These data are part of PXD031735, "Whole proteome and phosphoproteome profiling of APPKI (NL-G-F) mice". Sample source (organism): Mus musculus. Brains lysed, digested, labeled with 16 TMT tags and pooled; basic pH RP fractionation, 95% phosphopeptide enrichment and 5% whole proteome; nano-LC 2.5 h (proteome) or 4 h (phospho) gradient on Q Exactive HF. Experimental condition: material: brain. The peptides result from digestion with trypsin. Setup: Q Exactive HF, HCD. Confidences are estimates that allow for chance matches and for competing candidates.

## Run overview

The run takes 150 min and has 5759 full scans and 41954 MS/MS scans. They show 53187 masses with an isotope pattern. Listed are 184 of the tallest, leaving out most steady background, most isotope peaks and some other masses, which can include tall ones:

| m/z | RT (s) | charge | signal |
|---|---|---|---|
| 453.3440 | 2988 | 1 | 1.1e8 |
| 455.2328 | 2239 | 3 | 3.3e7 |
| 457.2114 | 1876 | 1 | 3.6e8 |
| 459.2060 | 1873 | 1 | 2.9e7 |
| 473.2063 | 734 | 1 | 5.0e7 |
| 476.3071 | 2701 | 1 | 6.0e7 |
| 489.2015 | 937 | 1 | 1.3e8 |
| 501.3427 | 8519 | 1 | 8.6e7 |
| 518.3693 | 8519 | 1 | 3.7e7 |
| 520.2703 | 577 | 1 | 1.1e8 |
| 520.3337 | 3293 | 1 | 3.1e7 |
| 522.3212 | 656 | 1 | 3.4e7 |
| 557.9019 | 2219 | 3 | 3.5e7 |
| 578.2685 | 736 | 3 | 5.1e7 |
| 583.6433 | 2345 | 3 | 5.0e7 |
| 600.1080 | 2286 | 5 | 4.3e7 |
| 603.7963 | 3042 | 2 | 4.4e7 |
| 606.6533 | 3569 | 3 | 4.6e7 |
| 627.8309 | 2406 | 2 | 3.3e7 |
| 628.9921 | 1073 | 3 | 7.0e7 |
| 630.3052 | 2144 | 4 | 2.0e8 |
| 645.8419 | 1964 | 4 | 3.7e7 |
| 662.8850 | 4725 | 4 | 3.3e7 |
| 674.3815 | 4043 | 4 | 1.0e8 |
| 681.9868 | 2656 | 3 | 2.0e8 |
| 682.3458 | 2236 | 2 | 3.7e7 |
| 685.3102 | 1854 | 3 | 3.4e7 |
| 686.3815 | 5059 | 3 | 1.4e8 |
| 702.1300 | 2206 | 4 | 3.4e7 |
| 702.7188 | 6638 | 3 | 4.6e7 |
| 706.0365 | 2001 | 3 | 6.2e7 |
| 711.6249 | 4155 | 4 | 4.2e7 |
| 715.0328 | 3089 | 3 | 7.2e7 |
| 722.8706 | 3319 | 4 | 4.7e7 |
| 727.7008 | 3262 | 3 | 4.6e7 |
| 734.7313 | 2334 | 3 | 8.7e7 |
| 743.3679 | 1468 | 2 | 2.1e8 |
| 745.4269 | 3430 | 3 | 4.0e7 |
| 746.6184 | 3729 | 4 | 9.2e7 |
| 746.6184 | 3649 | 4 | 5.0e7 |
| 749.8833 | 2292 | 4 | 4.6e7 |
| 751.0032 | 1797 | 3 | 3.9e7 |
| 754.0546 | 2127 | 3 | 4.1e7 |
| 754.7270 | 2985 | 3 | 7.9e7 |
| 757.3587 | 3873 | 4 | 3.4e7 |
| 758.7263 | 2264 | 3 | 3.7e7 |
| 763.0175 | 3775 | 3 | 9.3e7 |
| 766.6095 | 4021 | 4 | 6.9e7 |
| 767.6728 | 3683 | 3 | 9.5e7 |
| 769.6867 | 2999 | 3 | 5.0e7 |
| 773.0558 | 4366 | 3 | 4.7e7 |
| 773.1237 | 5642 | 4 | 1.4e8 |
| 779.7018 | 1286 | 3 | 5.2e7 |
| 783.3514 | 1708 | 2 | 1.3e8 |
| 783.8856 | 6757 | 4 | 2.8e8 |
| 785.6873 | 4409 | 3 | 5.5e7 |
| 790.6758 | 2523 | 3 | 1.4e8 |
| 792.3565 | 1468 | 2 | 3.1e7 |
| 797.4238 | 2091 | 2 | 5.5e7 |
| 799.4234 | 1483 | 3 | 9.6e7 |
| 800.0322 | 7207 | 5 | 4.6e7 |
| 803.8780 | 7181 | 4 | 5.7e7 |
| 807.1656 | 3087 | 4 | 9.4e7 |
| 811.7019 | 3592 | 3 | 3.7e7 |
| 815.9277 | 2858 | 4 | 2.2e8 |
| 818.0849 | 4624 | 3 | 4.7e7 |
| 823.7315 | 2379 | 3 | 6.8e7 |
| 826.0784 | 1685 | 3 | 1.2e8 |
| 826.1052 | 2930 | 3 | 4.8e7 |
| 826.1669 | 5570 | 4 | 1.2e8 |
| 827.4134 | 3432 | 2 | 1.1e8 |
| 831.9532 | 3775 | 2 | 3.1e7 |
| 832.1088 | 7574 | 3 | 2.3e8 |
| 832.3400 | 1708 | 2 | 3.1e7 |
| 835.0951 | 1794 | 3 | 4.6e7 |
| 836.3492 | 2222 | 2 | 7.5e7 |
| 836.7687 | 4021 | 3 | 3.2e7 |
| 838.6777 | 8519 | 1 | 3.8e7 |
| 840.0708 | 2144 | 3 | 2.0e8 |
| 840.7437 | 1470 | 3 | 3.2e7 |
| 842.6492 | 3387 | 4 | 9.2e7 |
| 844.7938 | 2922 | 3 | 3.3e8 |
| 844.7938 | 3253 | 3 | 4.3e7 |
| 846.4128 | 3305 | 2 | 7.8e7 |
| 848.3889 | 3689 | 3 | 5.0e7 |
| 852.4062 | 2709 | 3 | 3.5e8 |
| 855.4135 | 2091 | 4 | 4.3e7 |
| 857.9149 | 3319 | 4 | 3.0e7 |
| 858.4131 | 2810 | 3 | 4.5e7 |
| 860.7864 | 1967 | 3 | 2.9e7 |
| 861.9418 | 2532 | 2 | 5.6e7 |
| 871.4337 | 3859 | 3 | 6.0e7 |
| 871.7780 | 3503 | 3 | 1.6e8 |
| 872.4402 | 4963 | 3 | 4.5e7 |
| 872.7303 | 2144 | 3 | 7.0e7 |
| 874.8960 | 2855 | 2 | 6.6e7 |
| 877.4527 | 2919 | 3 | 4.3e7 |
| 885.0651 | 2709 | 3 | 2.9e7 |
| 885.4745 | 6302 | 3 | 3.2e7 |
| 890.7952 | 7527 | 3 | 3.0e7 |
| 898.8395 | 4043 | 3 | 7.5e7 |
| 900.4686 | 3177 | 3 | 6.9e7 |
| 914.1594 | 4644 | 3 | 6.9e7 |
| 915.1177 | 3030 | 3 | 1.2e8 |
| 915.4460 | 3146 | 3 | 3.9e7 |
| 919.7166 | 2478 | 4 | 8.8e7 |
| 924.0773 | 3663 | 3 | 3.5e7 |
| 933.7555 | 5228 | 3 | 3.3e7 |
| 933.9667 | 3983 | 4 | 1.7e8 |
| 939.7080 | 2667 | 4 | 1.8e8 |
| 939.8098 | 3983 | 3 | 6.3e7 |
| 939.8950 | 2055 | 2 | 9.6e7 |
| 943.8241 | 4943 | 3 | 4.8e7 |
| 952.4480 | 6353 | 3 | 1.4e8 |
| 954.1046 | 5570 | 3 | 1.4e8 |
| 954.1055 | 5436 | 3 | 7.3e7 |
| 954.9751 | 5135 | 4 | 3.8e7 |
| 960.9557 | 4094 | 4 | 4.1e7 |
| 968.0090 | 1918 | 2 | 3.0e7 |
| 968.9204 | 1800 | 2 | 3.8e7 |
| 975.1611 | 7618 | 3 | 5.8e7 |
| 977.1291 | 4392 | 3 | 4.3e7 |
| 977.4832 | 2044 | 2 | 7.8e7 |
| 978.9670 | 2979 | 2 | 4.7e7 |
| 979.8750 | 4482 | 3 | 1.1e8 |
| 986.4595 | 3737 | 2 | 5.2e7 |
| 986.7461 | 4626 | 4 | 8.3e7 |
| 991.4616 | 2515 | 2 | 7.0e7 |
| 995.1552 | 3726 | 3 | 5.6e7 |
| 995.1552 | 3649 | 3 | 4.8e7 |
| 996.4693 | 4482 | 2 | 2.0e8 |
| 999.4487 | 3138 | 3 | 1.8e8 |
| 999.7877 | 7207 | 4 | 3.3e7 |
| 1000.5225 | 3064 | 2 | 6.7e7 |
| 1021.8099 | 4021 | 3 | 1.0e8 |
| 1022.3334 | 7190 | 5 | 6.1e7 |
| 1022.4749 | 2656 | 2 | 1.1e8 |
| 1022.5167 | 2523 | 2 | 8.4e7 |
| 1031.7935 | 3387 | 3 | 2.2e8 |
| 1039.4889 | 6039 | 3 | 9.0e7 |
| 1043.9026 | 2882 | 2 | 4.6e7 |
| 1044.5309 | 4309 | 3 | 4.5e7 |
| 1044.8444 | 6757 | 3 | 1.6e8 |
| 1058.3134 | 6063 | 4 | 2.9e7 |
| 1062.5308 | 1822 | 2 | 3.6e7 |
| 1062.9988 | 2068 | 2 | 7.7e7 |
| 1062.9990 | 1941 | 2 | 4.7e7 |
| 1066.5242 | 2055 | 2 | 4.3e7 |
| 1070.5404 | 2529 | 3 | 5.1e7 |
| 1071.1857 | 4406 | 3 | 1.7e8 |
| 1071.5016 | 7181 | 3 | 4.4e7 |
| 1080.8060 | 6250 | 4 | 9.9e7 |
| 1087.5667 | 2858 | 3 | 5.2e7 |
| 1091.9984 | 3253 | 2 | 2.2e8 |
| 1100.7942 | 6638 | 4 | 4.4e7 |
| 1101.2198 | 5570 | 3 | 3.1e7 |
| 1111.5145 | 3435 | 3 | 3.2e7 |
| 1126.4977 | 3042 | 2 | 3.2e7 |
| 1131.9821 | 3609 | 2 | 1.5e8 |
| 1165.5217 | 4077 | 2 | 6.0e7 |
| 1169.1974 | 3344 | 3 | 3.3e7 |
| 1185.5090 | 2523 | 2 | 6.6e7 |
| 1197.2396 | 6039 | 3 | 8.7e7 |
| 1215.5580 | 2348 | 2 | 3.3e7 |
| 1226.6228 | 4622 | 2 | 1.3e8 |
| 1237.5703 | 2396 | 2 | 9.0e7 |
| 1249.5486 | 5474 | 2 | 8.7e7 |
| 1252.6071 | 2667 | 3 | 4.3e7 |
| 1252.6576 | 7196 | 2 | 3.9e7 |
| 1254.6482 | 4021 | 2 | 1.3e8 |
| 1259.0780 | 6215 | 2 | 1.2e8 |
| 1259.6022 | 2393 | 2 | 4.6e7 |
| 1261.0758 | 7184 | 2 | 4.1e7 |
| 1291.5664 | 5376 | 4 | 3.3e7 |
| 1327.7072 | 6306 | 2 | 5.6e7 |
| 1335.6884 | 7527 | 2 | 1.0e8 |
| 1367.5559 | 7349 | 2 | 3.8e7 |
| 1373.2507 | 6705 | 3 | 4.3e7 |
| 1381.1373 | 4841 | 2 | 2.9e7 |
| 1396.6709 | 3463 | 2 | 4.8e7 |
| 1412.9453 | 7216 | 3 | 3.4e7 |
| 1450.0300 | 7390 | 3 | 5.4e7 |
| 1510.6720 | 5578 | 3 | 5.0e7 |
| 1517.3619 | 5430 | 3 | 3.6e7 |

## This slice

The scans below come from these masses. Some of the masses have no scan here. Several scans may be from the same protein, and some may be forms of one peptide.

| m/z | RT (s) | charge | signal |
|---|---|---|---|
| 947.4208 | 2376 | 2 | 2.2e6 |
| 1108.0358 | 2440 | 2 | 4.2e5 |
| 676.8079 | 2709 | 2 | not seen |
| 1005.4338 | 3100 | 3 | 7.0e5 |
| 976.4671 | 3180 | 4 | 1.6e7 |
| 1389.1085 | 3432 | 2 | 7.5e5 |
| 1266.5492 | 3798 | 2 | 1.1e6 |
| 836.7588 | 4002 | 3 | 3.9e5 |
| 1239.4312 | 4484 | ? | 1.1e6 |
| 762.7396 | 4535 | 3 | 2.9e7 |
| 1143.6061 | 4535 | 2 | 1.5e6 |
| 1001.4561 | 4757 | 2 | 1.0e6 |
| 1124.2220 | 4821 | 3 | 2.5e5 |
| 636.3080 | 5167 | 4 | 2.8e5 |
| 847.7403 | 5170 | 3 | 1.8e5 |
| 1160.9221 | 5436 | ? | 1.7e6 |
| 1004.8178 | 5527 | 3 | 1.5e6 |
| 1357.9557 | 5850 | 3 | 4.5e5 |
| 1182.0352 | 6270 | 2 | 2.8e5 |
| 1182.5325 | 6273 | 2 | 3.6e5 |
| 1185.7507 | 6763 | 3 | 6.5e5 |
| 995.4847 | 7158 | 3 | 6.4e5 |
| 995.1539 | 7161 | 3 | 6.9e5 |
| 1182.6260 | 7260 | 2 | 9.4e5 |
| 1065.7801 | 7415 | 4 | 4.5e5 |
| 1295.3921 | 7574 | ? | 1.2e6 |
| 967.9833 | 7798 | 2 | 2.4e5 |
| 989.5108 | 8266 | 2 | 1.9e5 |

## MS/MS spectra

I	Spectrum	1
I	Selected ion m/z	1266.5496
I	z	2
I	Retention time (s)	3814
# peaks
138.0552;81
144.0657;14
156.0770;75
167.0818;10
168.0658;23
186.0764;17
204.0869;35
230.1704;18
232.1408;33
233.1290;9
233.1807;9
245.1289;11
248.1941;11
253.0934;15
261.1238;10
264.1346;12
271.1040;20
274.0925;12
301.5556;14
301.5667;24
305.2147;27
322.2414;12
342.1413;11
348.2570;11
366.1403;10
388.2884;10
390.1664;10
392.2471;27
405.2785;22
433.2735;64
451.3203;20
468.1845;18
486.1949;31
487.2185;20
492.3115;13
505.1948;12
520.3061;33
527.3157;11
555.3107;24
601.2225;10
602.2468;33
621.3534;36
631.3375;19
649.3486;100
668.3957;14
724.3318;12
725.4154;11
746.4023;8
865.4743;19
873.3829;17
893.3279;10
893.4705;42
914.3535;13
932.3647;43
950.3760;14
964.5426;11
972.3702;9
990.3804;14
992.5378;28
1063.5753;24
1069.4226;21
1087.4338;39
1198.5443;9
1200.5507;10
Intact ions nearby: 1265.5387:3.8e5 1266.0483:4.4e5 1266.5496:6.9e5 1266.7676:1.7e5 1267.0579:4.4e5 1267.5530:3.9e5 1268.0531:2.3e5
Best match: (+304.21)-QSEPFVASQS(+79.97)PPYEDGSADH
Match probability: 85%
Other possibilities: (+304.21)-QSEPFVAS(+79.97)QSPPYEDGSADH 15%
Localization is not certain.
Source protein: Potassium channel subfamily K member 1 (Kcnk1, O08581)
Matched peaks (top candidate):
ion	m/z
y1	156.0770
y2	271.1040
y3	342.1413
y5	486.1949
y6	601.2225
y8	893.3279
y9	990.3804
y10	1087.4338
b1	433.2735
b2	520.3061
b3	649.3486
b4	746.4023
b5	893.4705
b6	992.5378
b7	1063.5753
y2-H2O	253.0934
y5-H2O	468.1845
y9-H2O	972.3702
y10-H2O	1069.4226
b3-H2O	631.3375
a1	405.2785
a2	492.3115
a3	621.3534
a5	865.4743
a6	964.5426
int. PY-CO	233.1290
int. PF	245.1289
int. PY	261.1238
int. PYE	390.1664
int. PPYE	487.2185
int. PYED	505.1948
int. PPYED	602.2468
tag ion	305.2147

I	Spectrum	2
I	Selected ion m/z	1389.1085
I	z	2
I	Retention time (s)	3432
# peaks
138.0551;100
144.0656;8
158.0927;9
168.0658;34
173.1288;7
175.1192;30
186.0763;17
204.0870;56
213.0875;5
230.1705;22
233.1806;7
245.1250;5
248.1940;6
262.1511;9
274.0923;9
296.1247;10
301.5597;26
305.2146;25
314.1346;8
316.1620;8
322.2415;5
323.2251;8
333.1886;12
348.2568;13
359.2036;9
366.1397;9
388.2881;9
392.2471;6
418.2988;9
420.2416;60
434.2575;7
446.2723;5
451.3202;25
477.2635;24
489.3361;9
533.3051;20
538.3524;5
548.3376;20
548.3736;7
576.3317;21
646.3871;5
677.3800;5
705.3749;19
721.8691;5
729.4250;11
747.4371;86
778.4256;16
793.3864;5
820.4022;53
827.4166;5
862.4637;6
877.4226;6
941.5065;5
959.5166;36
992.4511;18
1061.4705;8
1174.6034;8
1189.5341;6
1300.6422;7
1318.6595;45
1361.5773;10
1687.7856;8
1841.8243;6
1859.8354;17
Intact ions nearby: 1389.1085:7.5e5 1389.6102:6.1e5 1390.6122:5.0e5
Best match: (+304.21)-DGVEDGDS(+79.97)QGDGSSQPDTISIASR
Match probability: 99%
Source protein: Kalirin (Kalrn, A2CG49)
Matched peaks:
ion	m/z
y1	175.1192
y2	262.1511
y3	333.1886
y4	446.2723
y5	533.3051
y6	646.3871
y7	747.4371
y8	862.4637
y9	959.5166
y11	1174.6034
y13	1318.6595
b1	420.2416
b2	477.2635
b3	576.3317
b4	705.3749
b5	820.4022
b6	877.4226
b7	992.4511
y1-NH3	158.0927
y2-NH3	245.1250
y3-NH3	316.1620
y7-H2O	729.4250
y9-H2O	941.5065
y13-H2O	1300.6422
y17-H3PO4	1687.7856
y19-H3PO4	1859.8354
b8-H3PO4	1061.4705
b9-H3PO4	1189.5341
b11-H3PO4	1361.5773
a1	392.2471
a3	548.3376
a4	677.3800
int. PD	213.0875
int. PDT-H2O	296.1247
int. PDT	314.1346
tag ion	305.2146

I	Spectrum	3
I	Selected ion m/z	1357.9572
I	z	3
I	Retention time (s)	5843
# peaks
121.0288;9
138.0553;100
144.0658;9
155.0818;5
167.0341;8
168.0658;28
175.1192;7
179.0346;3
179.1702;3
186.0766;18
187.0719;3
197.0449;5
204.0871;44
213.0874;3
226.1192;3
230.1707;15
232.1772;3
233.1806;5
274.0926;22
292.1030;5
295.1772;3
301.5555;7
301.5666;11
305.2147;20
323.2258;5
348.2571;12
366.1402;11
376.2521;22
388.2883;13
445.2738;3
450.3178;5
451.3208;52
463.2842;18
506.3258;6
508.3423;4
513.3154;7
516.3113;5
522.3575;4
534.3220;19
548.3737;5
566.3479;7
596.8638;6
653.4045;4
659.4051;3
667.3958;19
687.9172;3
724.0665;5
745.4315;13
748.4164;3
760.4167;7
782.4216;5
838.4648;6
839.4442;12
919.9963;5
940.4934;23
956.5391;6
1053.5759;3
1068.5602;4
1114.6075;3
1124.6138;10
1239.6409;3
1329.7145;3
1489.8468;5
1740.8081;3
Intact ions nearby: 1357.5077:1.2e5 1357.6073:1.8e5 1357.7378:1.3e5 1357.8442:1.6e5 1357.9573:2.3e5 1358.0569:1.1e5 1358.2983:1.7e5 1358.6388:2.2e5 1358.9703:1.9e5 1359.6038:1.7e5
Best match: (+304.21)-ASAPEK(+304.21)LS(+79.97)DGEYIS(+79.97)DGEEGEDAITGDTDK(+304.21)
Match probability: 90%
Other possibilities: (+304.21)-ASAPEK(+304.21)LS(+79.97)DGEY(+79.97)ISDGEEGEDAITGDTDK(+304.21) 5%
Localization is not certain.
Source protein: 480-kDa ankyrinG (Ank3, W6PPR4)
Matched peaks (top candidate):
ion	m/z
y1	451.3208
y2	566.3479
y3	667.3958
y4	782.4216
y5	839.4442
y6	940.4934
y7	1053.5759
y8	1124.6138
y9	1239.6409
y14	1740.8081
b1	376.2521
b2	463.2842
b3	534.3220
b5	760.4167
b6^2	596.8638
b7^2	653.4045
b2-H2O	445.2738
b3-H2O	516.3113
b8-H3PO4^2	687.9172
b9-H3PO4	1489.8468
b9-H3PO4^2	745.4315
b11-H3PO4^2	838.4648
b12-H3PO4^2	919.9963
a1	348.2571
a3	506.3258
int. PEK(+304.21)	659.4051
tag ion	305.2147

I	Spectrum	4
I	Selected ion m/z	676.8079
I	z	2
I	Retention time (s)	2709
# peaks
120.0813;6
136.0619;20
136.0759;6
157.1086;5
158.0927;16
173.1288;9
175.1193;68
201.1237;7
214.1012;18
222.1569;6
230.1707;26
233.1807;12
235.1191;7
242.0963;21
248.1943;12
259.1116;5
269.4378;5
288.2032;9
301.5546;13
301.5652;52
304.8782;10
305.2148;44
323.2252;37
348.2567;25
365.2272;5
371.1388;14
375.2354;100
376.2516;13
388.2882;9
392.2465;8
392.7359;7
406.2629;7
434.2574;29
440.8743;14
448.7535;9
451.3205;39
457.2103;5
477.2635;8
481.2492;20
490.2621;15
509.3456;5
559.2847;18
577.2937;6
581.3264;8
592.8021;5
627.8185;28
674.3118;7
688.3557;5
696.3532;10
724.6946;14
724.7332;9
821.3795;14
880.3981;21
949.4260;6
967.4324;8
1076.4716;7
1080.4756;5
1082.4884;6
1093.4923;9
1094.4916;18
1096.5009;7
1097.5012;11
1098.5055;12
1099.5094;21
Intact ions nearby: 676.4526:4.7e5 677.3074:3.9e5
Best match: (+304.21)-EFDS(+79.97)DSLR
Match probability: 99%
Source protein: 480-kDa ankyrinG (Ank3, W6PPR4)
Matched peaks:
ion	m/z
y1	175.1193
y2	288.2032
y3	375.2354
y4	490.2621
b1	434.2574
b2	581.3264
b3	696.3532
y1-H2O	157.1086
y1-NH3	158.0927
y5-H3PO4	559.2847
y6-H3PO4	674.3118
y7-H3PO4	821.3795
b5-H3PO4	880.3981
b6-H3PO4	967.4324
a1	406.2629
parent-H3PO4^2	627.8185
imm F	120.0813
tag ion	305.2148

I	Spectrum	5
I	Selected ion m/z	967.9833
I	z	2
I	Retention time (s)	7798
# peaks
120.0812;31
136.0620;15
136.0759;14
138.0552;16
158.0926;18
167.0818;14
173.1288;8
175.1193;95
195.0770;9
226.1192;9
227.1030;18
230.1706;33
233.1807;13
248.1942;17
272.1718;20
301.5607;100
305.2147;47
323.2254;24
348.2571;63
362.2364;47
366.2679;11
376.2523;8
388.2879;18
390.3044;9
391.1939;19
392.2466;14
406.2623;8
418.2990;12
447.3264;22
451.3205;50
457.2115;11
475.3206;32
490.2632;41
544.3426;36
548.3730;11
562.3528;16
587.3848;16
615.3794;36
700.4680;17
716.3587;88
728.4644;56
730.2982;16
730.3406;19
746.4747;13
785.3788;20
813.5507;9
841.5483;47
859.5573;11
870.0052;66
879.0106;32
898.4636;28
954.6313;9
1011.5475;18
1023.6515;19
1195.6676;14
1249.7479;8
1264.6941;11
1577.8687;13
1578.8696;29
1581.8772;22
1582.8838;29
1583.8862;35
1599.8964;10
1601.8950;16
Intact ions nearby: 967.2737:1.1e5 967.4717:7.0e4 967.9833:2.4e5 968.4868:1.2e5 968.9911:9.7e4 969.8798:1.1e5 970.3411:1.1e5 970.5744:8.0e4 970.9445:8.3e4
Best match: (+304.21)-GIS(+79.97)ALLLS(+79.97)PEVTDR
Match probability: 99%
Source protein: Solute carrier family 8 (sodium/calcium exchanger), member 3 (Slc8a3, E9PX50)
Matched peaks:
ion	m/z
y1	175.1193
y3	391.1939
y4	490.2632
y6	716.3587
b1	362.2364
b2	475.3206
y1-NH3	158.0926
y7-H3PO4	785.3788
y8-H3PO4	898.4636
y9-H3PO4	1011.5475
y11-H3PO4	1195.6676
b3-H3PO4	544.3426
b4-H3PO4	615.3794
b5-H3PO4	728.4644
b6-H3PO4	841.5483
b7-H3PO4	954.6313
a2	447.3264
tag ion	305.2147

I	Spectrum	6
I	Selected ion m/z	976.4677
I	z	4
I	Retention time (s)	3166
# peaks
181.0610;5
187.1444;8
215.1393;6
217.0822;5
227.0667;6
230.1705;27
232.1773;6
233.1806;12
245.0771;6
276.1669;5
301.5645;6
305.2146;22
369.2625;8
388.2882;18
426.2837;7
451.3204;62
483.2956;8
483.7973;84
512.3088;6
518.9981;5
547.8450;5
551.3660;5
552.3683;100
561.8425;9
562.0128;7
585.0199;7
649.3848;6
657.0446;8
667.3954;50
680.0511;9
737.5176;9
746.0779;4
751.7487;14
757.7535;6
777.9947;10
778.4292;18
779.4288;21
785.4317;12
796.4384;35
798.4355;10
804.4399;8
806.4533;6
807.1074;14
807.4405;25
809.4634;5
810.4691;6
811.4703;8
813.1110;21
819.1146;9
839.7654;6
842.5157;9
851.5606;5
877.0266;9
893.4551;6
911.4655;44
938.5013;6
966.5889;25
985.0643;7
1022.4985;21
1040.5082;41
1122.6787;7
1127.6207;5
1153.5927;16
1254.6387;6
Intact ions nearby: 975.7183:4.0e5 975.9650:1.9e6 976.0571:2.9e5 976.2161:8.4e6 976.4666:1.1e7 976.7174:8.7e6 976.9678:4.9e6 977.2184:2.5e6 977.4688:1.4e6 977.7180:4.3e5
Best match: no reliable match

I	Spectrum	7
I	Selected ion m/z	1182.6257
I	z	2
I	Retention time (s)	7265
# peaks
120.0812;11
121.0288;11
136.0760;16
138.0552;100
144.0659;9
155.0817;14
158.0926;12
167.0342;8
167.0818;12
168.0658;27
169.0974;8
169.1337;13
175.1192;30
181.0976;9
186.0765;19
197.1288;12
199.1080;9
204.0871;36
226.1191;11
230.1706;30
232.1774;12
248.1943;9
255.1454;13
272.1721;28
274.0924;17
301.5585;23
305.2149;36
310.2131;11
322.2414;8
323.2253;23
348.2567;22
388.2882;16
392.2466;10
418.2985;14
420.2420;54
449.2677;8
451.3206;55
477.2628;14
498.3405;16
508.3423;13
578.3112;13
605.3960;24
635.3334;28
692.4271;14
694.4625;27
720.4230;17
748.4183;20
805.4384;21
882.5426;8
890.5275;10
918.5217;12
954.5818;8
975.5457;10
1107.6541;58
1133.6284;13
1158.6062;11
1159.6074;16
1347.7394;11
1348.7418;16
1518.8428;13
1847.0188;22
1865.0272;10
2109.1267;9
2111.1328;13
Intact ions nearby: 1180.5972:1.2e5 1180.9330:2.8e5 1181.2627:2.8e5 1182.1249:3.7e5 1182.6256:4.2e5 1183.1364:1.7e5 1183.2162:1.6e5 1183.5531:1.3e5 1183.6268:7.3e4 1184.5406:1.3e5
Best match: (+304.21)-DGTGLGLGGGS(+79.97)PGASTPVLLPR at M+1
Match probability: 99%
Source protein: FHF complex subunit HOOK-interacting protein 1B (Fhip1b, Q3U2I3)
Matched peaks:
ion	m/z
y1	175.1192
y2	272.1721
y4	498.3405
y6	694.4625
y8	882.5426
y11	1107.6541
b1	420.2420
b2	477.2628
b3	578.3112
b4	635.3334
b5	748.4183
b6	805.4384
b7	918.5217
b8	975.5457
y1-NH3	158.0926
y2-NH3	255.1454
y15-H3PO4	1347.7394
b11-H3PO4	1158.6062
a1	392.2466
a2	449.2677
a5	720.4230
a7	890.5275
int. PGA	226.1191
int. PVL	310.2131
tag ion	305.2149
b11-H3PO4 13C	1159.6074
y15-H3PO4 13C	1348.7418

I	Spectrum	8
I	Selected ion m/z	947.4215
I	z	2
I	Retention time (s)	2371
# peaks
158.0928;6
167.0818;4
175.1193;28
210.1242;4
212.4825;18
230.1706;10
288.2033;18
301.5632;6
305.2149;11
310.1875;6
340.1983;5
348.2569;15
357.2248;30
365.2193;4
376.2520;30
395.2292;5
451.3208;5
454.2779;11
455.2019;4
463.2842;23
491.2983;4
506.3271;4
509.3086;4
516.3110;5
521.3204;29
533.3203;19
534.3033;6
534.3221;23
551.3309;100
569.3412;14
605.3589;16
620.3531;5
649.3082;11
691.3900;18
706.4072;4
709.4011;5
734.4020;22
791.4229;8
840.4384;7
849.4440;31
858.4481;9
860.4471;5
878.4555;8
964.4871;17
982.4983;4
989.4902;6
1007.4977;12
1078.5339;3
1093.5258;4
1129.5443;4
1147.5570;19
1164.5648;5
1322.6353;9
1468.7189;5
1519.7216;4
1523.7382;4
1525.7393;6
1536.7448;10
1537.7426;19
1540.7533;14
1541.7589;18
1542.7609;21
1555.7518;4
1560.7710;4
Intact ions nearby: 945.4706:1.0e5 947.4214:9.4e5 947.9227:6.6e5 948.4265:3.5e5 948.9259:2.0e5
Best match: (+304.21)-ASAAEGSEAS(+79.97)PPS(+79.97)LR
Match probability: 99%
Source protein: Kelch repeat and BTB domain-containing protein 11 (Kbtbd11, Q8BNW9)
Matched peaks:
ion	m/z
y1	175.1193
y2	288.2033
y3	455.2019
y5	649.3082
b1	376.2520
b2	463.2842
b3	534.3221
b4	605.3589
b5	734.4020
b6	791.4229
b7	878.4555
b8	1007.4977
b9	1078.5339
y1-NH3	158.0928
y3-H3PO4	357.2248
y4-H3PO4	454.2779
y5-H3PO4	551.3309
b3-H2O	516.3110
b7-H2O	860.4471
b8-H2O	989.4902
b10-H3PO4	1147.5570
a1	348.2569
a3	506.3271
a5	706.4072
tag ion	305.2149

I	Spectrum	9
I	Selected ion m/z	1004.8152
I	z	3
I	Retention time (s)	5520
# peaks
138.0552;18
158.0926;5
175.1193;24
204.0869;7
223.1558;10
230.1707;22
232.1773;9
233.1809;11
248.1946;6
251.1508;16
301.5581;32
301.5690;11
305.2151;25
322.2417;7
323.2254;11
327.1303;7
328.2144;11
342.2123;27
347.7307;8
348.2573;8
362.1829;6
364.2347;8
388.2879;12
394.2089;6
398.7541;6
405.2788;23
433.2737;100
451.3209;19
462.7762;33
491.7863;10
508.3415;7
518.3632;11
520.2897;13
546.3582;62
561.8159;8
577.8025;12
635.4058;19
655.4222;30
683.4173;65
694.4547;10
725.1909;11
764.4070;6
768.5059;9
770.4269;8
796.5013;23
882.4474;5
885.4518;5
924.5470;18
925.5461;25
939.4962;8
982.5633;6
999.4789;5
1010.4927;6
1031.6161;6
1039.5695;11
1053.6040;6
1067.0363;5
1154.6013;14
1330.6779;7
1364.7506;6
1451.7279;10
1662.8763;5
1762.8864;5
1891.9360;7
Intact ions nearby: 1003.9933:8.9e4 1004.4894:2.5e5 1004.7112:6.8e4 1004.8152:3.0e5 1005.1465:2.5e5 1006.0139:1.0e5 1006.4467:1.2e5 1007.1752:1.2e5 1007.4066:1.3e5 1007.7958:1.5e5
Best match: (+304.21)-TLTM(+15.99)QPAYQPEYLY(+79.97)TGGFDFLR at M+1
Match probability: 15%
Other possibilities: (+304.21)-TLTM(+15.99)QPAYQPEY(+79.97)LYTGGFDFLR at M+1 15%; (+304.21)-TLTM(+15.99)QPAY(+79.97)QPEYLYTGGFDFLR at M+1 5%; anything else 65%
Localization is not certain.
Source protein: Protein furry homolog (Fry, E9Q8I9), if the peptide is right
Matched peaks (top candidate):
ion	m/z
y1	175.1193
b10	1451.7279
y1-NH3	158.0926
tag ion	305.2151

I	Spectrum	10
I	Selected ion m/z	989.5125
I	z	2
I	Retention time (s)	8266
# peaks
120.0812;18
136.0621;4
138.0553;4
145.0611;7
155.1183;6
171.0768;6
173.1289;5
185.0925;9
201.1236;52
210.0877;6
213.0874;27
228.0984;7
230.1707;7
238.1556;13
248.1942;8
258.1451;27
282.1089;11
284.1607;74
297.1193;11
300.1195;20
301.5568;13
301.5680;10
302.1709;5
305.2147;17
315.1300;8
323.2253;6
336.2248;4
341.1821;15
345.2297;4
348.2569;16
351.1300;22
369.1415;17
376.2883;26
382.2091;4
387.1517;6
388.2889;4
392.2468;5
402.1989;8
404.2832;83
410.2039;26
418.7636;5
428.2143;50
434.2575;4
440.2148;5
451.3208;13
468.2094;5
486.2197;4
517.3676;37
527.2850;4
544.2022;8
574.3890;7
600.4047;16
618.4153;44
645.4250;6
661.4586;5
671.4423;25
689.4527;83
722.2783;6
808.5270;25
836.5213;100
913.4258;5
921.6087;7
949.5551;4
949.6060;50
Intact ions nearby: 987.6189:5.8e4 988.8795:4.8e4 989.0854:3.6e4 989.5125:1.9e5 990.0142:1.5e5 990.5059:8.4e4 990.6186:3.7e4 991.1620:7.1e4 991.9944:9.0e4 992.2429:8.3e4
Best match: (+304.21)-VLTAFLPDSSVSGTS(+79.97)L
Match probability: 70%
Other possibilities: (+304.21)-VLTAFLPDSSVS(+79.97)GTSL 10%; (+304.21)-VLTAFLPDSSVSGT(+79.97)SL 5%; (+304.21)-VLTAFLPDSS(+79.97)VSGTSL 5%
Localization is not certain.
Source protein: Protein furry homolog (Fry, E9Q8I9)
Matched peaks (top candidate):
ion	m/z
y5	544.2022
b1	404.2832
b2	517.3676
b3	618.4153
b4	689.4527
b5	836.5213
b6	949.6060
y2-H3PO4	201.1236
y3-H3PO4	302.1709
b3-H2O	600.4047
b4-H2O	671.4423
a1	376.2883
a4	661.4586
a5	808.5270
a6	921.6087
int. SG	145.0611
int. PD-CO	185.0925
int. PD	213.0874
int. PDS-H2O	282.1089
int. PDS	300.1195
int. PDSS	387.1517
int. PDSSV	486.2197
imm F	120.0812
tag ion	305.2147

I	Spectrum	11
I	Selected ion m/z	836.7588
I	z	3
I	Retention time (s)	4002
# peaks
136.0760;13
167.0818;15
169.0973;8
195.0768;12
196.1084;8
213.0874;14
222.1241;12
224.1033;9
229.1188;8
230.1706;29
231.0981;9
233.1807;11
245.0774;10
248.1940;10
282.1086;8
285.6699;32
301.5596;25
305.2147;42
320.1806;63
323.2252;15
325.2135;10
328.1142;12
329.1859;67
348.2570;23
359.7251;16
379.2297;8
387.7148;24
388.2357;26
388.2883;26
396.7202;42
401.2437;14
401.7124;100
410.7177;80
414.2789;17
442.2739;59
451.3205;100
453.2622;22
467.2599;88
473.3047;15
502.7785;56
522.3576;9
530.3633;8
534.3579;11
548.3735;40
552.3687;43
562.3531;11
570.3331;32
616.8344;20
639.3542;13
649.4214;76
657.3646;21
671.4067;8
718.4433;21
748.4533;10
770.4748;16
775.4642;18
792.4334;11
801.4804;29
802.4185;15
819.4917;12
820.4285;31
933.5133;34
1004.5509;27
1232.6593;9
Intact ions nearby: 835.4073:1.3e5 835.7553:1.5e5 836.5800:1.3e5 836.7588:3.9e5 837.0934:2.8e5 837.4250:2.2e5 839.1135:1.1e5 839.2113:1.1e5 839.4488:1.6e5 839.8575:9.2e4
Best match: (+304.21)-HQSYLALDETETS(+79.97)PTK(+304.21)
Match probability: 98%
Source protein: 480-kDa ankyrinG (Ank3, W6PPR4)
Matched peaks:
ion	m/z
y1	451.3205
y2	552.3687
y3	649.4214
y3^2	325.2135
b1	442.2739
b2	570.3331
b2^2	285.6699
b3	657.3646
b3^2	329.1859
b4	820.4285
b4^2	410.7177
b5	933.5133
b5^2	467.2599
b6	1004.5509
b6^2	502.7785
b8	1232.6593
b8^2	616.8344
y2-H2O	534.3579
y4-H3PO4	718.4433
y4-H3PO4^2	359.7251
y5-H3PO4	819.4917
b3-H2O	639.3542
b3-H2O^2	320.1806
b4-H2O	802.4185
b4-H2O^2	401.7124
a1	414.2789
a4	792.4334
int. ET-H2O	213.0874
int. LD	229.1188
int. ET	231.0981
int. DE	245.0774
imm Y	136.0760
tag ion	305.2147

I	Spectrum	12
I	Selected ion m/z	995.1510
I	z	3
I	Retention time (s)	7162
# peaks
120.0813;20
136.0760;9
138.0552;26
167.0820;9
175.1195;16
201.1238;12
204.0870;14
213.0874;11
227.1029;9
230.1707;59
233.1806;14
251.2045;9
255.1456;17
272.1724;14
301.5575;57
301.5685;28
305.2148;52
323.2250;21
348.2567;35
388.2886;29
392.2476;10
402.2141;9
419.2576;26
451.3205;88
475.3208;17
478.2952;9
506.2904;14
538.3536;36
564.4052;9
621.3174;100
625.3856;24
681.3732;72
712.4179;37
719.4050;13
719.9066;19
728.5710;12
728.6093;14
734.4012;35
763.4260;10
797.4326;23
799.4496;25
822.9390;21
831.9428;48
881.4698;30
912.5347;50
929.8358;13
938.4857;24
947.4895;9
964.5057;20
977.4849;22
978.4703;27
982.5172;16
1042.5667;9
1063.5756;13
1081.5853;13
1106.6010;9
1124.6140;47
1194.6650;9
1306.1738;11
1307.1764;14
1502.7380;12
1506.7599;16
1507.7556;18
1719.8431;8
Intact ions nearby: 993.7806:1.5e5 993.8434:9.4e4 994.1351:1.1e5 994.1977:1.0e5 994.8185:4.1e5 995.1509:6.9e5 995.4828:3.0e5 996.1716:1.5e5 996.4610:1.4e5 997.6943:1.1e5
Best match: (+304.21)-NSDLFTVLSRSS(+79.97)S(+79.97)PDLSSSSK(+304.21) at M+1
Match probability: 65%
Other possibilities: (+304.21)-NSDLFTVLSRS(+79.97)SS(+79.97)PDLSSSSK(+304.21) at M+1 30%
Localization is not certain.
Source protein: Protein furry homolog (Fry, E9Q8I9)
Matched peaks (top candidate):
ion	m/z
y1	451.3205
y2	538.3536
y3	625.3856
y4	712.4179
y5	799.4496
y6	912.5347
y8	1124.6140
b1	419.2576
b2	506.2904
b3	621.3174
b4	734.4012
b5	881.4698
b6	982.5172
b7	1081.5853
b8	1194.6650
b10^2	719.4050
y8-H2O	1106.6010
b6-H2O	964.5057
b7-H2O	1063.5756
b12-H3PO4^2	797.4326
a2	478.2952
int. TV	201.1238
int. PD	213.0874
imm F	120.0813
tag ion	305.2148
b10^2 13C	719.9066

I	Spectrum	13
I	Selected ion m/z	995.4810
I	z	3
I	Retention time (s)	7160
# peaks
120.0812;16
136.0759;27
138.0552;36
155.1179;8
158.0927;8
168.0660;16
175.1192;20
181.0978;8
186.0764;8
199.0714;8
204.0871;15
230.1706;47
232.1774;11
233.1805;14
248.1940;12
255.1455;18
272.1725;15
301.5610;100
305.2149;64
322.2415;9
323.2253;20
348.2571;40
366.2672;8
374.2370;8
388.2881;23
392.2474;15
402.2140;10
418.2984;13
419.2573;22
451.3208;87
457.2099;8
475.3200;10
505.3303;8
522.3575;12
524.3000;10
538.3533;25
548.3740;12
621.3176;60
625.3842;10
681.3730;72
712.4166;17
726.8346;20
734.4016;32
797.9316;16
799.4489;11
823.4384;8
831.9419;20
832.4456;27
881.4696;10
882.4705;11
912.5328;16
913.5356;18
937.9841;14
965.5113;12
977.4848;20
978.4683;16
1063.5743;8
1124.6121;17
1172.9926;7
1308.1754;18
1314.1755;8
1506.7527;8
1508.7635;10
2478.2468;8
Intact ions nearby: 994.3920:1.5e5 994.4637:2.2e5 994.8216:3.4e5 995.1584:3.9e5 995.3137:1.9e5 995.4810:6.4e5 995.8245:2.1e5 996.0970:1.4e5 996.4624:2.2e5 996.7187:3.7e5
Best match: (+304.21)-NSDLFT(+79.97)VLSRSSS(+79.97)PDLSSSSK(+304.21) at M+2
Match probability: 45%
Other possibilities: (+304.21)-NSDLFT(+79.97)VLS(+79.97)RSSSPDLSSSSK(+304.21) at M+2 15%; (+304.21)-NSDLFT(+79.97)VLSRSS(+79.97)SPDLSSSSK(+304.21) at M+2 10%; (+304.21)-NSDLFT(+79.97)VLSRS(+79.97)SSPDLSSSSK(+304.21) at M+2 10%; anything else 20%
Localization is not certain.
Source protein: Protein furry homolog (Fry, E9Q8I9), if the peptide is right
Matched peaks (top candidate):
ion	m/z
y1	451.3208
y2	538.3533
y3	625.3842
y4	712.4166
y5	799.4489
y6	912.5328
y8	1124.6121
b1	419.2573
b3	621.3176
b4	734.4016
b5	881.4696
b7-H3PO4	1063.5743
imm F	120.0812
tag ion	305.2149
b5 13C	882.4705
y6 13C	913.5356

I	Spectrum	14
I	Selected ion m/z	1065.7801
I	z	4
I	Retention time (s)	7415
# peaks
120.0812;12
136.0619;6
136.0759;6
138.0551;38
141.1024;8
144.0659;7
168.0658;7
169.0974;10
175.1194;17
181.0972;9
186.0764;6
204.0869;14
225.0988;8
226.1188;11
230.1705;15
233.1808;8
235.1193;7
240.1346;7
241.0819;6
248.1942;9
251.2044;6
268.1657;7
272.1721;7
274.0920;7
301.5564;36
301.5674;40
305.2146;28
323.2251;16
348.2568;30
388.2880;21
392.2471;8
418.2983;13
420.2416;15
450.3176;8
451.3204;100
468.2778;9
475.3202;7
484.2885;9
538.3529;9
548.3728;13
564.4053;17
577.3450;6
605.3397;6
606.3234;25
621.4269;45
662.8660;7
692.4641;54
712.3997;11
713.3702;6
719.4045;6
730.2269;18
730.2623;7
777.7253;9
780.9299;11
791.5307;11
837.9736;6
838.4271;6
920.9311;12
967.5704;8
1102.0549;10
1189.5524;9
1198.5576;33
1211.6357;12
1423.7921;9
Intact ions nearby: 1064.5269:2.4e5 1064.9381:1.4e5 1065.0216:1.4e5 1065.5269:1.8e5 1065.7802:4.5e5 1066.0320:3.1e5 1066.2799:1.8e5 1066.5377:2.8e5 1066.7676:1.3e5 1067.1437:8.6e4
Best match: (+304.21)-DK(+304.21)DEDLVHIM(+15.99)EHDQLS(+79.97)FS(+79.97)SVTEQVAGLK(+304.21) at M+1
Match probability: 20%
Other possibilities: (+304.21)-DK(+304.21)DEDLVHIM(+15.99)EHDQLSFS(+79.97)S(+79.97)VTEQVAGLK(+304.21) at M+1 15%; (+304.21)-DK(+304.21)DEDLVHIM(+15.99)EHDQLS(+79.97)FSS(+79.97)VTEQVAGLK(+304.21) at M+1 15%; (+304.21)-DK(+304.21)DEDLVHIM(+15.99)EHDQLSFS(+79.97)SVT(+79.97)EQVAGLK(+304.21) at M+1 10%; anything else 40%
Localization is not certain.
Source protein: Potassium channel subfamily K member 1 (Kcnk1, O08581), if the peptide is right
Matched peaks (top candidate):
ion	m/z
y1	451.3204
y2	564.4053
y3	621.4269
y4	692.4641
y5	791.5307
b1	420.2416
b3	967.5704
b3^2	484.2885
b5	1211.6357
b5^2	606.3234
b6^2	662.8660
b7	1423.7921
b7^2	712.3997
b8^2	780.9299
a1	392.2471
imm F	120.0812
tag ion	305.2146

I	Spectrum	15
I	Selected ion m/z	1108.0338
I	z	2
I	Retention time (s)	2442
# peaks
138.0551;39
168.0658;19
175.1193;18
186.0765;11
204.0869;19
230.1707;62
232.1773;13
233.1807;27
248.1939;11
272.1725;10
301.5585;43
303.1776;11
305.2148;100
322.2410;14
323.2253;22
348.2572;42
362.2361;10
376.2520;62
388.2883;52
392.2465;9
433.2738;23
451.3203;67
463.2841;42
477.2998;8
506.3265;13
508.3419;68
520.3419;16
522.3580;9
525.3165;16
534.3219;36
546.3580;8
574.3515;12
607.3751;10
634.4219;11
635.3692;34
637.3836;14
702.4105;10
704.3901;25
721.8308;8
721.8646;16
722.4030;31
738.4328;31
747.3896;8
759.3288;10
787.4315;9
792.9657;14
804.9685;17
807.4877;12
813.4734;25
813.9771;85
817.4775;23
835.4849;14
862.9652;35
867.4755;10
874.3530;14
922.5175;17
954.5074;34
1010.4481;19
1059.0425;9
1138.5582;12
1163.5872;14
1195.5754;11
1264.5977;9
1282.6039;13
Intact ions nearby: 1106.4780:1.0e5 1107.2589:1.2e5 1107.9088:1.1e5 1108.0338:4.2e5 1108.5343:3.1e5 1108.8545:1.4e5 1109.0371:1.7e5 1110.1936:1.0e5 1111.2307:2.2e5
Best match: (+304.21)-ASATSLSGS(+79.97)DSETEGK(+304.21)
Match probability: 98%
Source protein: Cap-specific mRNA (nucleoside-2'-O-)-methyltransferase 1 (Cmtr1, Q9DBC3)
Matched peaks:
ion	m/z
y1	451.3203
y2	508.3419
y3	637.3836
y4	738.4328
y5	867.4755
y6	954.5074
b1	376.2520
b2	463.2841
b3	534.3219
b4	635.3692
b5	722.4030
b6	835.4849
b7	922.5175
y8-H3PO4	1138.5582
y9-H3PO4	1195.5754
y10-H3PO4	1282.6039
b5-H2O	704.3901
b6-H2O	817.4775
b10-H3PO4	1163.5872
a1	348.2572
a3	506.3265
a4	607.3751
a6	807.4877
parent-H3PO4^2	1059.0425
tag ion	305.2148

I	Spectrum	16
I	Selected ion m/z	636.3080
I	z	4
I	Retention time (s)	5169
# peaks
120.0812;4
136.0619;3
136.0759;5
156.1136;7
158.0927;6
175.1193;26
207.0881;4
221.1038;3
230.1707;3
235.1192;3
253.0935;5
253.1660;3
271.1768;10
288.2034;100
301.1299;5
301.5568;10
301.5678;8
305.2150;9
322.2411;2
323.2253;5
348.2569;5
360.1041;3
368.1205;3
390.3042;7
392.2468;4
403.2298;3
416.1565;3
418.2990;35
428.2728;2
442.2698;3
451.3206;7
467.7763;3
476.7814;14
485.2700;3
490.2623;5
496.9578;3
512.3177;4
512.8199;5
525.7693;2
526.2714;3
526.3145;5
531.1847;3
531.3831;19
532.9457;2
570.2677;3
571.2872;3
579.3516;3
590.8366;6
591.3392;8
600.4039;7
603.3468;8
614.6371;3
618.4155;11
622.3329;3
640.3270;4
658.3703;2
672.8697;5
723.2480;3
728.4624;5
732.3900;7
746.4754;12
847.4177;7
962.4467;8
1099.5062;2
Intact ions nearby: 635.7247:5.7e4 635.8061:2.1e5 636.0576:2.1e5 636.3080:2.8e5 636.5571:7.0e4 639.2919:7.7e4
Best match: (+304.21)-LLSQHS(+79.97)VEYHDDELSDLR at M+2
Match probability: 99%
Source protein: 480-kDa ankyrinG (Ank3, W6PPR4)
Matched peaks:
ion	m/z
y1	175.1193
y2	288.2034
y3	403.2298
y4	490.2623
y5	603.3468
y6	732.3900
y7	847.4177
y8	962.4467
y9	1099.5062
b1	418.2990
b2	531.3831
b3	618.4155
b4	746.4754
b5^2	442.2698
b6^2	525.7693
y1-NH3	158.0927
y2-NH3	271.1768
b3-H2O	600.4039
b4-H2O	728.4624
b6-H3PO4^2	476.7814
b7-H3PO4^2	526.3145
b8-H3PO4^2	590.8366
a1	390.3042
int. HD	253.0935
int. YH	301.1299
int. DDE	360.1041
int. HDD	368.1205
int. YHD	416.1565
int. YHDD	531.1847
imm Y	136.0759
tag ion	305.2150
b6^2 13C	526.2714
b8-H3PO4^2 13C	591.3392

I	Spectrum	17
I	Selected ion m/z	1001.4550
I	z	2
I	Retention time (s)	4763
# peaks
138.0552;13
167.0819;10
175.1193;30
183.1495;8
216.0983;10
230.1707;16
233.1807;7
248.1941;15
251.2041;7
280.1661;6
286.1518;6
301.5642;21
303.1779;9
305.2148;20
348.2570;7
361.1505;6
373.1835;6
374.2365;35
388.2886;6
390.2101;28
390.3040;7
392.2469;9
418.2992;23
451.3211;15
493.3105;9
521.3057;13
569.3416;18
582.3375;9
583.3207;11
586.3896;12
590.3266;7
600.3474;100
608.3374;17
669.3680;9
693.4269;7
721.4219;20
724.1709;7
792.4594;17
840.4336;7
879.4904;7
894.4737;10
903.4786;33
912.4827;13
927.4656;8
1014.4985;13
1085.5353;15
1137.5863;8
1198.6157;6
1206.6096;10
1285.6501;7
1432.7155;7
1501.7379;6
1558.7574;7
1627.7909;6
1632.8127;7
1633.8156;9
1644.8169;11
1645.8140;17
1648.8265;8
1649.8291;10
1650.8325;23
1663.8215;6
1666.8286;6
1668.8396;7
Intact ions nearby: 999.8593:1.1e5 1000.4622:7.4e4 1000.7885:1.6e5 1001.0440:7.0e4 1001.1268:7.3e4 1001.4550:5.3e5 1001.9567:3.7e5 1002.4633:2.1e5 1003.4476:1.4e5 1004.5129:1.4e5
Best match: (+304.21)-S(+79.97)FSLASSGNS(+79.97)PISQR
Match probability: 98%
Source protein: Oxysterol-binding protein-related protein 11 (Osbpl11, Q8CI95)
Matched peaks:
ion	m/z
y1	175.1193
y2	303.1779
y3	390.2101
y5	600.3474
y2-NH3	286.1518
y3-NH3	373.1835
y5-H2O	582.3375
y5-NH3	583.3207
y6-H3PO4	669.3680
y8-H3PO4	840.4336
y9-H3PO4	927.4656
y10-H3PO4	1014.4985
y11-H3PO4	1085.5353
y12-H3PO4	1198.6157
y13-H3PO4	1285.6501
y14-H3PO4	1432.7155
b2-H3PO4	521.3057
b3-H3PO4	608.3374
b4-H3PO4	721.4219
b5-H3PO4	792.4594
b6-H3PO4	879.4904
b9-H3PO4	1137.5863
int. SQ	216.0983
tag ion	305.2148

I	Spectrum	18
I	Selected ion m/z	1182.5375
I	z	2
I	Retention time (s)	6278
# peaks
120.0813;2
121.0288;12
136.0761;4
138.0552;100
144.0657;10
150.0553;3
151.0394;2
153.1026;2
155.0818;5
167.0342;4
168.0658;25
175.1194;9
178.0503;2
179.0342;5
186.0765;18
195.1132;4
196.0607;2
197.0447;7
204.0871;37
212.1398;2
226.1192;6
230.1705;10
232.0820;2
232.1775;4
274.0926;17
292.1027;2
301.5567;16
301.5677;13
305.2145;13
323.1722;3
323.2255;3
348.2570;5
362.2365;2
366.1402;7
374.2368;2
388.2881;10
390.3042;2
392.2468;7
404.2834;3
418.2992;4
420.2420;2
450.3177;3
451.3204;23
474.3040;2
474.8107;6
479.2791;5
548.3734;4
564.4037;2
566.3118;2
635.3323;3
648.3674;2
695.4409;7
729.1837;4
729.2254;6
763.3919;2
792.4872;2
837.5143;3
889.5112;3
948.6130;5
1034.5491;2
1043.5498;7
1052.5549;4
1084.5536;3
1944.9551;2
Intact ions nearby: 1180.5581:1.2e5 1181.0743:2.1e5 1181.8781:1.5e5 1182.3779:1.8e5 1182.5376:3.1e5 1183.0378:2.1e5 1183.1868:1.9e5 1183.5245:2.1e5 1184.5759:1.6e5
Best match: (+304.21)-SSSS(+79.97)QGS(+79.97)LM(+15.99)EQISSVVTR at M+1
Match probability: 85%
Other possibilities: anything else 15%
Source protein: Metabotropic glutamate receptor 5 (Grm5, Q3UVX5)
Matched peaks:
ion	m/z
y1	175.1194
y4	474.3040
y6	648.3674
y8	889.5112
b1	392.2468
b2	479.2791
b3	566.3118
b4-H3PO4	635.3323
b5-H3PO4	763.3919
tag ion	305.2145

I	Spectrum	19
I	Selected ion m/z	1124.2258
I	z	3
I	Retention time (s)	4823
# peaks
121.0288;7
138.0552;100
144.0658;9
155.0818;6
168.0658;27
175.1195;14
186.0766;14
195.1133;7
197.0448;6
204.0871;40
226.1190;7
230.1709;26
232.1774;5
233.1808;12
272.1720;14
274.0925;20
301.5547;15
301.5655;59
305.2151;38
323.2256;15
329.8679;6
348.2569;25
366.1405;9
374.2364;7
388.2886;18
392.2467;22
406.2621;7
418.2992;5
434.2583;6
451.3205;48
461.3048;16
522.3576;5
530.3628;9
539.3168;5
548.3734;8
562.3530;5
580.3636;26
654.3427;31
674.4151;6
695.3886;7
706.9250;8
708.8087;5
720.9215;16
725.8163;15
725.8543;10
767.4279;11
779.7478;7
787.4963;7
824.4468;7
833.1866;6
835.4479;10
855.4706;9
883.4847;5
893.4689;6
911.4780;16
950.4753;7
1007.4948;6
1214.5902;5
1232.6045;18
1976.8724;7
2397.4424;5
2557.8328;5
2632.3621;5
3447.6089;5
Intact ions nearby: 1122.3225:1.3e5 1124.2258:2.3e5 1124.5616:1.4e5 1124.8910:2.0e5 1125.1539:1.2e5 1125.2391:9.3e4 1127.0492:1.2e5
Best match: (+304.21)-SFDLGSPK(+304.21)PGDETTPQGDS(+79.97)ADEK(+304.21)
Match probability: 99%
Source protein: Kalirin (Kalrn, A2CG49)
Matched peaks:
ion	m/z
y1	451.3205
y2	580.3636
y3	695.3886
b1	392.2467
b2	539.3168
b3	654.3427
b4	767.4279
b5	824.4468
b6	911.4780
b8^2	720.9215
b11^2	855.4706
y2-H2O	562.3530
y5-H3PO4	835.4479
y6-H3PO4	950.4753
y7-H3PO4	1007.4948
y9-H3PO4	1232.6045
b6-H2O	893.4689
a6	883.4847
int. GSPK(+304.21)	674.4151
tag ion	305.2151

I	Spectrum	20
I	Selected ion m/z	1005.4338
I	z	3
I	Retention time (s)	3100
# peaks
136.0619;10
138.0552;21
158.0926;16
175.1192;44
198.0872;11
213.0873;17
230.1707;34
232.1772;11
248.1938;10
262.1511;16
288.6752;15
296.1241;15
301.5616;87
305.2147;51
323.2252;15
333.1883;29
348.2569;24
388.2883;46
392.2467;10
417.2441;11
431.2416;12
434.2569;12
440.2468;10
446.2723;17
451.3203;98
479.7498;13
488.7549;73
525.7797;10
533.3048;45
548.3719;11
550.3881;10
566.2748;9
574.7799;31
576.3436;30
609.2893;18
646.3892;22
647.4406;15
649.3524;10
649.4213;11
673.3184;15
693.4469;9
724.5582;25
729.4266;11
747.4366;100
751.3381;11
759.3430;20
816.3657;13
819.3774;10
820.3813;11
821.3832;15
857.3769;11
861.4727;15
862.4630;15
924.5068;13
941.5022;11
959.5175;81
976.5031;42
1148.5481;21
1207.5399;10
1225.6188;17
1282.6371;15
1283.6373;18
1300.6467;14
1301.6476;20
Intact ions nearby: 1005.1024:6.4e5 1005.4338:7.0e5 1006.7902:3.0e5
Best match: (+304.21)-RDGVEDGDS(+79.97)QGDGSS(+79.97)QPDTISIASR at M+1
Match probability: 65%
Other possibilities: (+304.21)-RDGVEDGDS(+79.97)QGDGS(+79.97)SQPDTISIASR at M+1 30%
Localization is not certain.
Source protein: Kalirin (Kalrn, A2CG49)
Matched peaks (top candidate):
ion	m/z
y1	175.1192
y2	262.1511
y3	333.1883
y4	446.2723
y5	533.3048
y6	646.3892
y7	747.4366
y8	862.4630
y9	959.5175
b2	576.3436
b2^2	288.6752
b5	861.4727
b5^2	431.2416
b6	976.5031
b6^2	488.7549
b8	1148.5481
b8^2	574.7799
y1-NH3	158.0926
y7-H2O	729.4266
y9-H2O	941.5022
y13-H3PO4	1300.6467
b6-H2O^2	479.7498
b9-H3PO4^2	609.2893
b10-H3PO4^2	673.3184
b12-H3PO4^2	759.3430
int. PD	213.0873
tag ion	305.2147
y13-H3PO4 13C	1301.6476

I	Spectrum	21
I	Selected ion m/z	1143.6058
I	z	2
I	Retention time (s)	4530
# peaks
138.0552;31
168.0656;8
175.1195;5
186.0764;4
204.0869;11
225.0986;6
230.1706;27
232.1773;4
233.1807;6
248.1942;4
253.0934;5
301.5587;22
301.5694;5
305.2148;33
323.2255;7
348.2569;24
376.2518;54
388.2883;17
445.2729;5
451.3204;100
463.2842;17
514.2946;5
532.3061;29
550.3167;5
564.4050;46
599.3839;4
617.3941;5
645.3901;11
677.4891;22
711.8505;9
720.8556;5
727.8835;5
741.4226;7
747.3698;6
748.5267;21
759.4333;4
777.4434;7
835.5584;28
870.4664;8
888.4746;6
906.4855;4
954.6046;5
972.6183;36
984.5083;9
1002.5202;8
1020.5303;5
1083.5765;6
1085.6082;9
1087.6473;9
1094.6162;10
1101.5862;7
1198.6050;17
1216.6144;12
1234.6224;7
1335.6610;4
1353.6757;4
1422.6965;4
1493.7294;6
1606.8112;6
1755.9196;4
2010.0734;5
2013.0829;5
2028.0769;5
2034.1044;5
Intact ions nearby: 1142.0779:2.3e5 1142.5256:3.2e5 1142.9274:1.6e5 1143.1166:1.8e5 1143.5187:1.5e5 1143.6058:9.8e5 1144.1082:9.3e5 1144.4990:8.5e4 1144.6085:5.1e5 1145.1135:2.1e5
Best match: (+304.21)-ASS(+79.97)LNENVDHSALLK(+304.21)
Match probability: 95%
Source protein: Neurabin-2 (Ppp1r9b, Q6R891)
Matched peaks:
ion	m/z
y1	451.3204
y2	564.4050
y3	677.4891
y4	748.5267
y5	835.5584
y6	972.6183
y7	1087.6473
b1	376.2518
b2	463.2842
y6-H2O	954.6046
b2-H2O	445.2729
b3-H3PO4	532.3061
b4-H3PO4	645.3901
b5-H3PO4	759.4333
b6-H3PO4	888.4746
b7-H3PO4	1002.5202
b8-H3PO4	1101.5862
b9-H3PO4	1216.6144
b10-H3PO4	1353.6757
b11-H3PO4^2	720.8556
a1	348.2569
parent-H3PO4^2	1094.6162
int. HS	225.0986
int. DH	253.0934
tag ion	305.2148

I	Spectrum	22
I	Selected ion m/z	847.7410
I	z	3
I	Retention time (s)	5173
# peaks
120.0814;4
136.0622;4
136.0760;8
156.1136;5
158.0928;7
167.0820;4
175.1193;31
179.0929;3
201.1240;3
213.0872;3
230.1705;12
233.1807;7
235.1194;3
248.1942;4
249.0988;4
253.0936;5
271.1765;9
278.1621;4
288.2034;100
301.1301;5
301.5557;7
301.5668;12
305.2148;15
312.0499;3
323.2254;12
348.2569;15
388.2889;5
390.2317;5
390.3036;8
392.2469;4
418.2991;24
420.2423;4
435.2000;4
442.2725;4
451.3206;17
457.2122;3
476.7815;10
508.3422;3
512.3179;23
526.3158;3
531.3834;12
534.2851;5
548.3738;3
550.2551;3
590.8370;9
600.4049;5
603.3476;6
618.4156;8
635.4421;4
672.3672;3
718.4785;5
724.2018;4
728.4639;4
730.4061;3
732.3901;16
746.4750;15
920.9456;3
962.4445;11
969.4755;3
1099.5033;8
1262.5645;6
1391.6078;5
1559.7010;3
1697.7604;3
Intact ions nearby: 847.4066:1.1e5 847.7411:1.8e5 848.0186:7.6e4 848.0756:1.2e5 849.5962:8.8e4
Best match: (+304.21)-LLSQHS(+79.97)VEYHDDELSDLR at M+1
Match probability: 99%
Source protein: 480-kDa ankyrinG (Ank3, W6PPR4)
Matched peaks:
ion	m/z
y1	175.1193
y2	288.2034
y5	603.3476
y6	732.3901
y8	962.4445
y9	1099.5033
y9^2	550.2551
y10	1262.5645
y11	1391.6078
b1	418.2991
b2	531.3834
b3	618.4156
b4	746.4750
b5^2	442.2725
y1-NH3	158.0928
y2-NH3	271.1765
y13-H3PO4	1559.7010
b3-H2O	600.4049
b4-H2O	728.4639
b6-H3PO4^2	476.7815
b7-H3PO4^2	526.3158
b8-H3PO4^2	590.8370
b9-H3PO4^2	672.3672
a1	390.3036
a4	718.4785
int. LS	201.1240
int. HD	253.0936
int. YH	301.1301
imm Y	136.0760
tag ion	305.2148

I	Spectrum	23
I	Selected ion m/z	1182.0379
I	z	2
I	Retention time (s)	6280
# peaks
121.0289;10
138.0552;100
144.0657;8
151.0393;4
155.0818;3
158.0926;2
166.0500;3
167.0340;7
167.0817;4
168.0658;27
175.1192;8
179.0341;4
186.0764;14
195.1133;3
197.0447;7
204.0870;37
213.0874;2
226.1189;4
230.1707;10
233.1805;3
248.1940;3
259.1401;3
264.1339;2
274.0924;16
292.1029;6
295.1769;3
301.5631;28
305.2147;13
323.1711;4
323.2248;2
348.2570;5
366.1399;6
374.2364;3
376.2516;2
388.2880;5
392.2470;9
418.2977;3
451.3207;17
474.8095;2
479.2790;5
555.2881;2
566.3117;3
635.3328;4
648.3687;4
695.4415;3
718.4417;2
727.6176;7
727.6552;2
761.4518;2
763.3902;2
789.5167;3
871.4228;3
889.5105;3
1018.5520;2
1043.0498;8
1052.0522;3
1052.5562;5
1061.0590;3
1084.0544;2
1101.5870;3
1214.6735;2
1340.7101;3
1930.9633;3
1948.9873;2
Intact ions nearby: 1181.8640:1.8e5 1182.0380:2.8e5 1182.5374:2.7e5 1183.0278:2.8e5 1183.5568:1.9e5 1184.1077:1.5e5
Best match: (+304.21)-SSSS(+79.97)QGS(+79.97)LM(+15.99)EQISSVVTR
Match probability: 85%
Other possibilities: anything else 15%
Source protein: Metabotropic glutamate receptor 5 (Grm5, Q3UVX5)
Matched peaks:
ion	m/z
y1	175.1192
y6	648.3687
y7	761.4518
y8	889.5105
y9	1018.5520
b1	392.2470
b2	479.2790
b3	566.3117
y1-NH3	158.0926
y2-NH3	259.1401
y10-CH4SO	1101.5870
y11-CH4SO	1214.6735
b4-H3PO4	635.3328
b5-H3PO4	763.3902
tag ion	305.2147

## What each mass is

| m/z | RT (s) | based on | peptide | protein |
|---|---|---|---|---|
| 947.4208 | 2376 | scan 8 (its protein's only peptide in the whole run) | (+304.21)-ASAAEGSEAS(+79.97)PPS(+79.97)LR | Kbtbd11 (rests on one peptide) |
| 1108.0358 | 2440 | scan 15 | (+304.21)-ASATSLSGS(+79.97)DSETEGK(+304.21) | Cmtr1 |
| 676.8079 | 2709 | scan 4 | (+304.21)-EFDS(+79.97)DSLR | Ank3 |
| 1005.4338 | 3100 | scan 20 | (+304.21)-RDGVEDGDS(+79.97)QGDGSS(+79.97)QPDTISIASR at M+1 (site uncertain) | Kalrn |
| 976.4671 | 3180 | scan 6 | no label | - |
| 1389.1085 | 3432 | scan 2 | (+304.21)-DGVEDGDS(+79.97)QGDGSSQPDTISIASR | Kalrn |
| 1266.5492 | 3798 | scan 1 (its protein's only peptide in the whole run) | (+304.21)-QSEPFVASQS(+79.97)PPYEDGSADH (site uncertain) | Kcnk1 (rests on one peptide) |
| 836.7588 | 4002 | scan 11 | (+304.21)-HQSYLALDETETS(+79.97)PTK(+304.21) | Ank3 |
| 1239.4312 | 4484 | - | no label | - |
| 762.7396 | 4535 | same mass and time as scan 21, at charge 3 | (+304.21)-ASS(+79.97)LNENVDHSALLK(+304.21) | Ppp1r9b |
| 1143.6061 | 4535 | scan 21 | (+304.21)-ASS(+79.97)LNENVDHSALLK(+304.21) | Ppp1r9b |
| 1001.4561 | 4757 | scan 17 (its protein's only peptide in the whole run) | (+304.21)-S(+79.97)FSLASSGNS(+79.97)PISQR | Osbpl11 (rests on one peptide) |
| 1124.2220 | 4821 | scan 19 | (+304.21)-SFDLGSPK(+304.21)PGDETTPQGDS(+79.97)ADEK(+304.21) | Kalrn |
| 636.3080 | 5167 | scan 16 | (+304.21)-LLSQHS(+79.97)VEYHDDELSDLR at M+2 | Ank3 |
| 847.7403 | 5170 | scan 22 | (+304.21)-LLSQHS(+79.97)VEYHDDELSDLR at M+1 | Ank3 |
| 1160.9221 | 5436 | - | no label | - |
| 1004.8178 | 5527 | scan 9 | (+304.21)-TLTM(+15.99)QPAYQPEYLY(+79.97)TGGFDFLR at M+1 (only a guess) | Fry, if the peptide is right |
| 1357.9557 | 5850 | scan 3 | (+304.21)-ASAPEK(+304.21)LS(+79.97)DGEYIS(+79.97)DGEEGEDAITGDTDK(+304.21) (site uncertain) | Ank3 |
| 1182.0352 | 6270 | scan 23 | (+304.21)-SSSS(+79.97)QGS(+79.97)LM(+15.99)EQISSVVTR | Grm5 |
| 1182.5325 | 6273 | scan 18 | (+304.21)-SSSS(+79.97)QGS(+79.97)LM(+15.99)EQISSVVTR at M+1 | Grm5 |
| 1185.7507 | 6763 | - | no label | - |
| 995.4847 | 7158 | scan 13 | (+304.21)-NSDLFT(+79.97)VLSRSSS(+79.97)PDLSSSSK(+304.21) at M+2 (only a guess) | Fry, if the peptide is right |
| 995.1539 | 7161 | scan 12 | (+304.21)-NSDLFTVLSRSS(+79.97)S(+79.97)PDLSSSSK(+304.21) at M+1 (site uncertain) | Fry |
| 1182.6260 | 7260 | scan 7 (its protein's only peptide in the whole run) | (+304.21)-DGTGLGLGGGS(+79.97)PGASTPVLLPR at M+1 | Fhip1b (rests on one peptide) |
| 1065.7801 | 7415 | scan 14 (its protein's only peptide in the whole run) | (+304.21)-DK(+304.21)DEDLVHIM(+15.99)EHDQLS(+79.97)FS(+79.97)SVTEQVAGLK(+304.21) at M+1 (only a guess) | Kcnk1, if the peptide is right (rests on one peptide) |
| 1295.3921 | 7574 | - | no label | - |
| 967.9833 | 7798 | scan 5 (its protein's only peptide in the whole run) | (+304.21)-GIS(+79.97)ALLLS(+79.97)PEVTDR | Slc8a3 (rests on one peptide) |
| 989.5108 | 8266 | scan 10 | (+304.21)-VLTAFLPDSSVSGTS(+79.97)L (site uncertain) | Fry |

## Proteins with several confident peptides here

- Scans 2, 19 and 20: 3 peptides of Kalirin (Kalrn, A2CG49). These scans cover residues 1582-1606 and 1771-1793 of its 2964 residues.
- Scans 3, 4, 11, 16 and 22: 4 peptides of 480-kDa ankyrinG (Ank3, W6PPR4). These scans cover residues 854-882, 954-961, 2430-2447 and 3018-3033 of its 4332 residues.
- Scans 10 and 12: 2 peptides of Protein furry homolog (Fry, E9Q8I9). These scans cover residues 1928-1948 and 3005-3020 of its 3020 residues. Scans 9 and 13 may belong here too.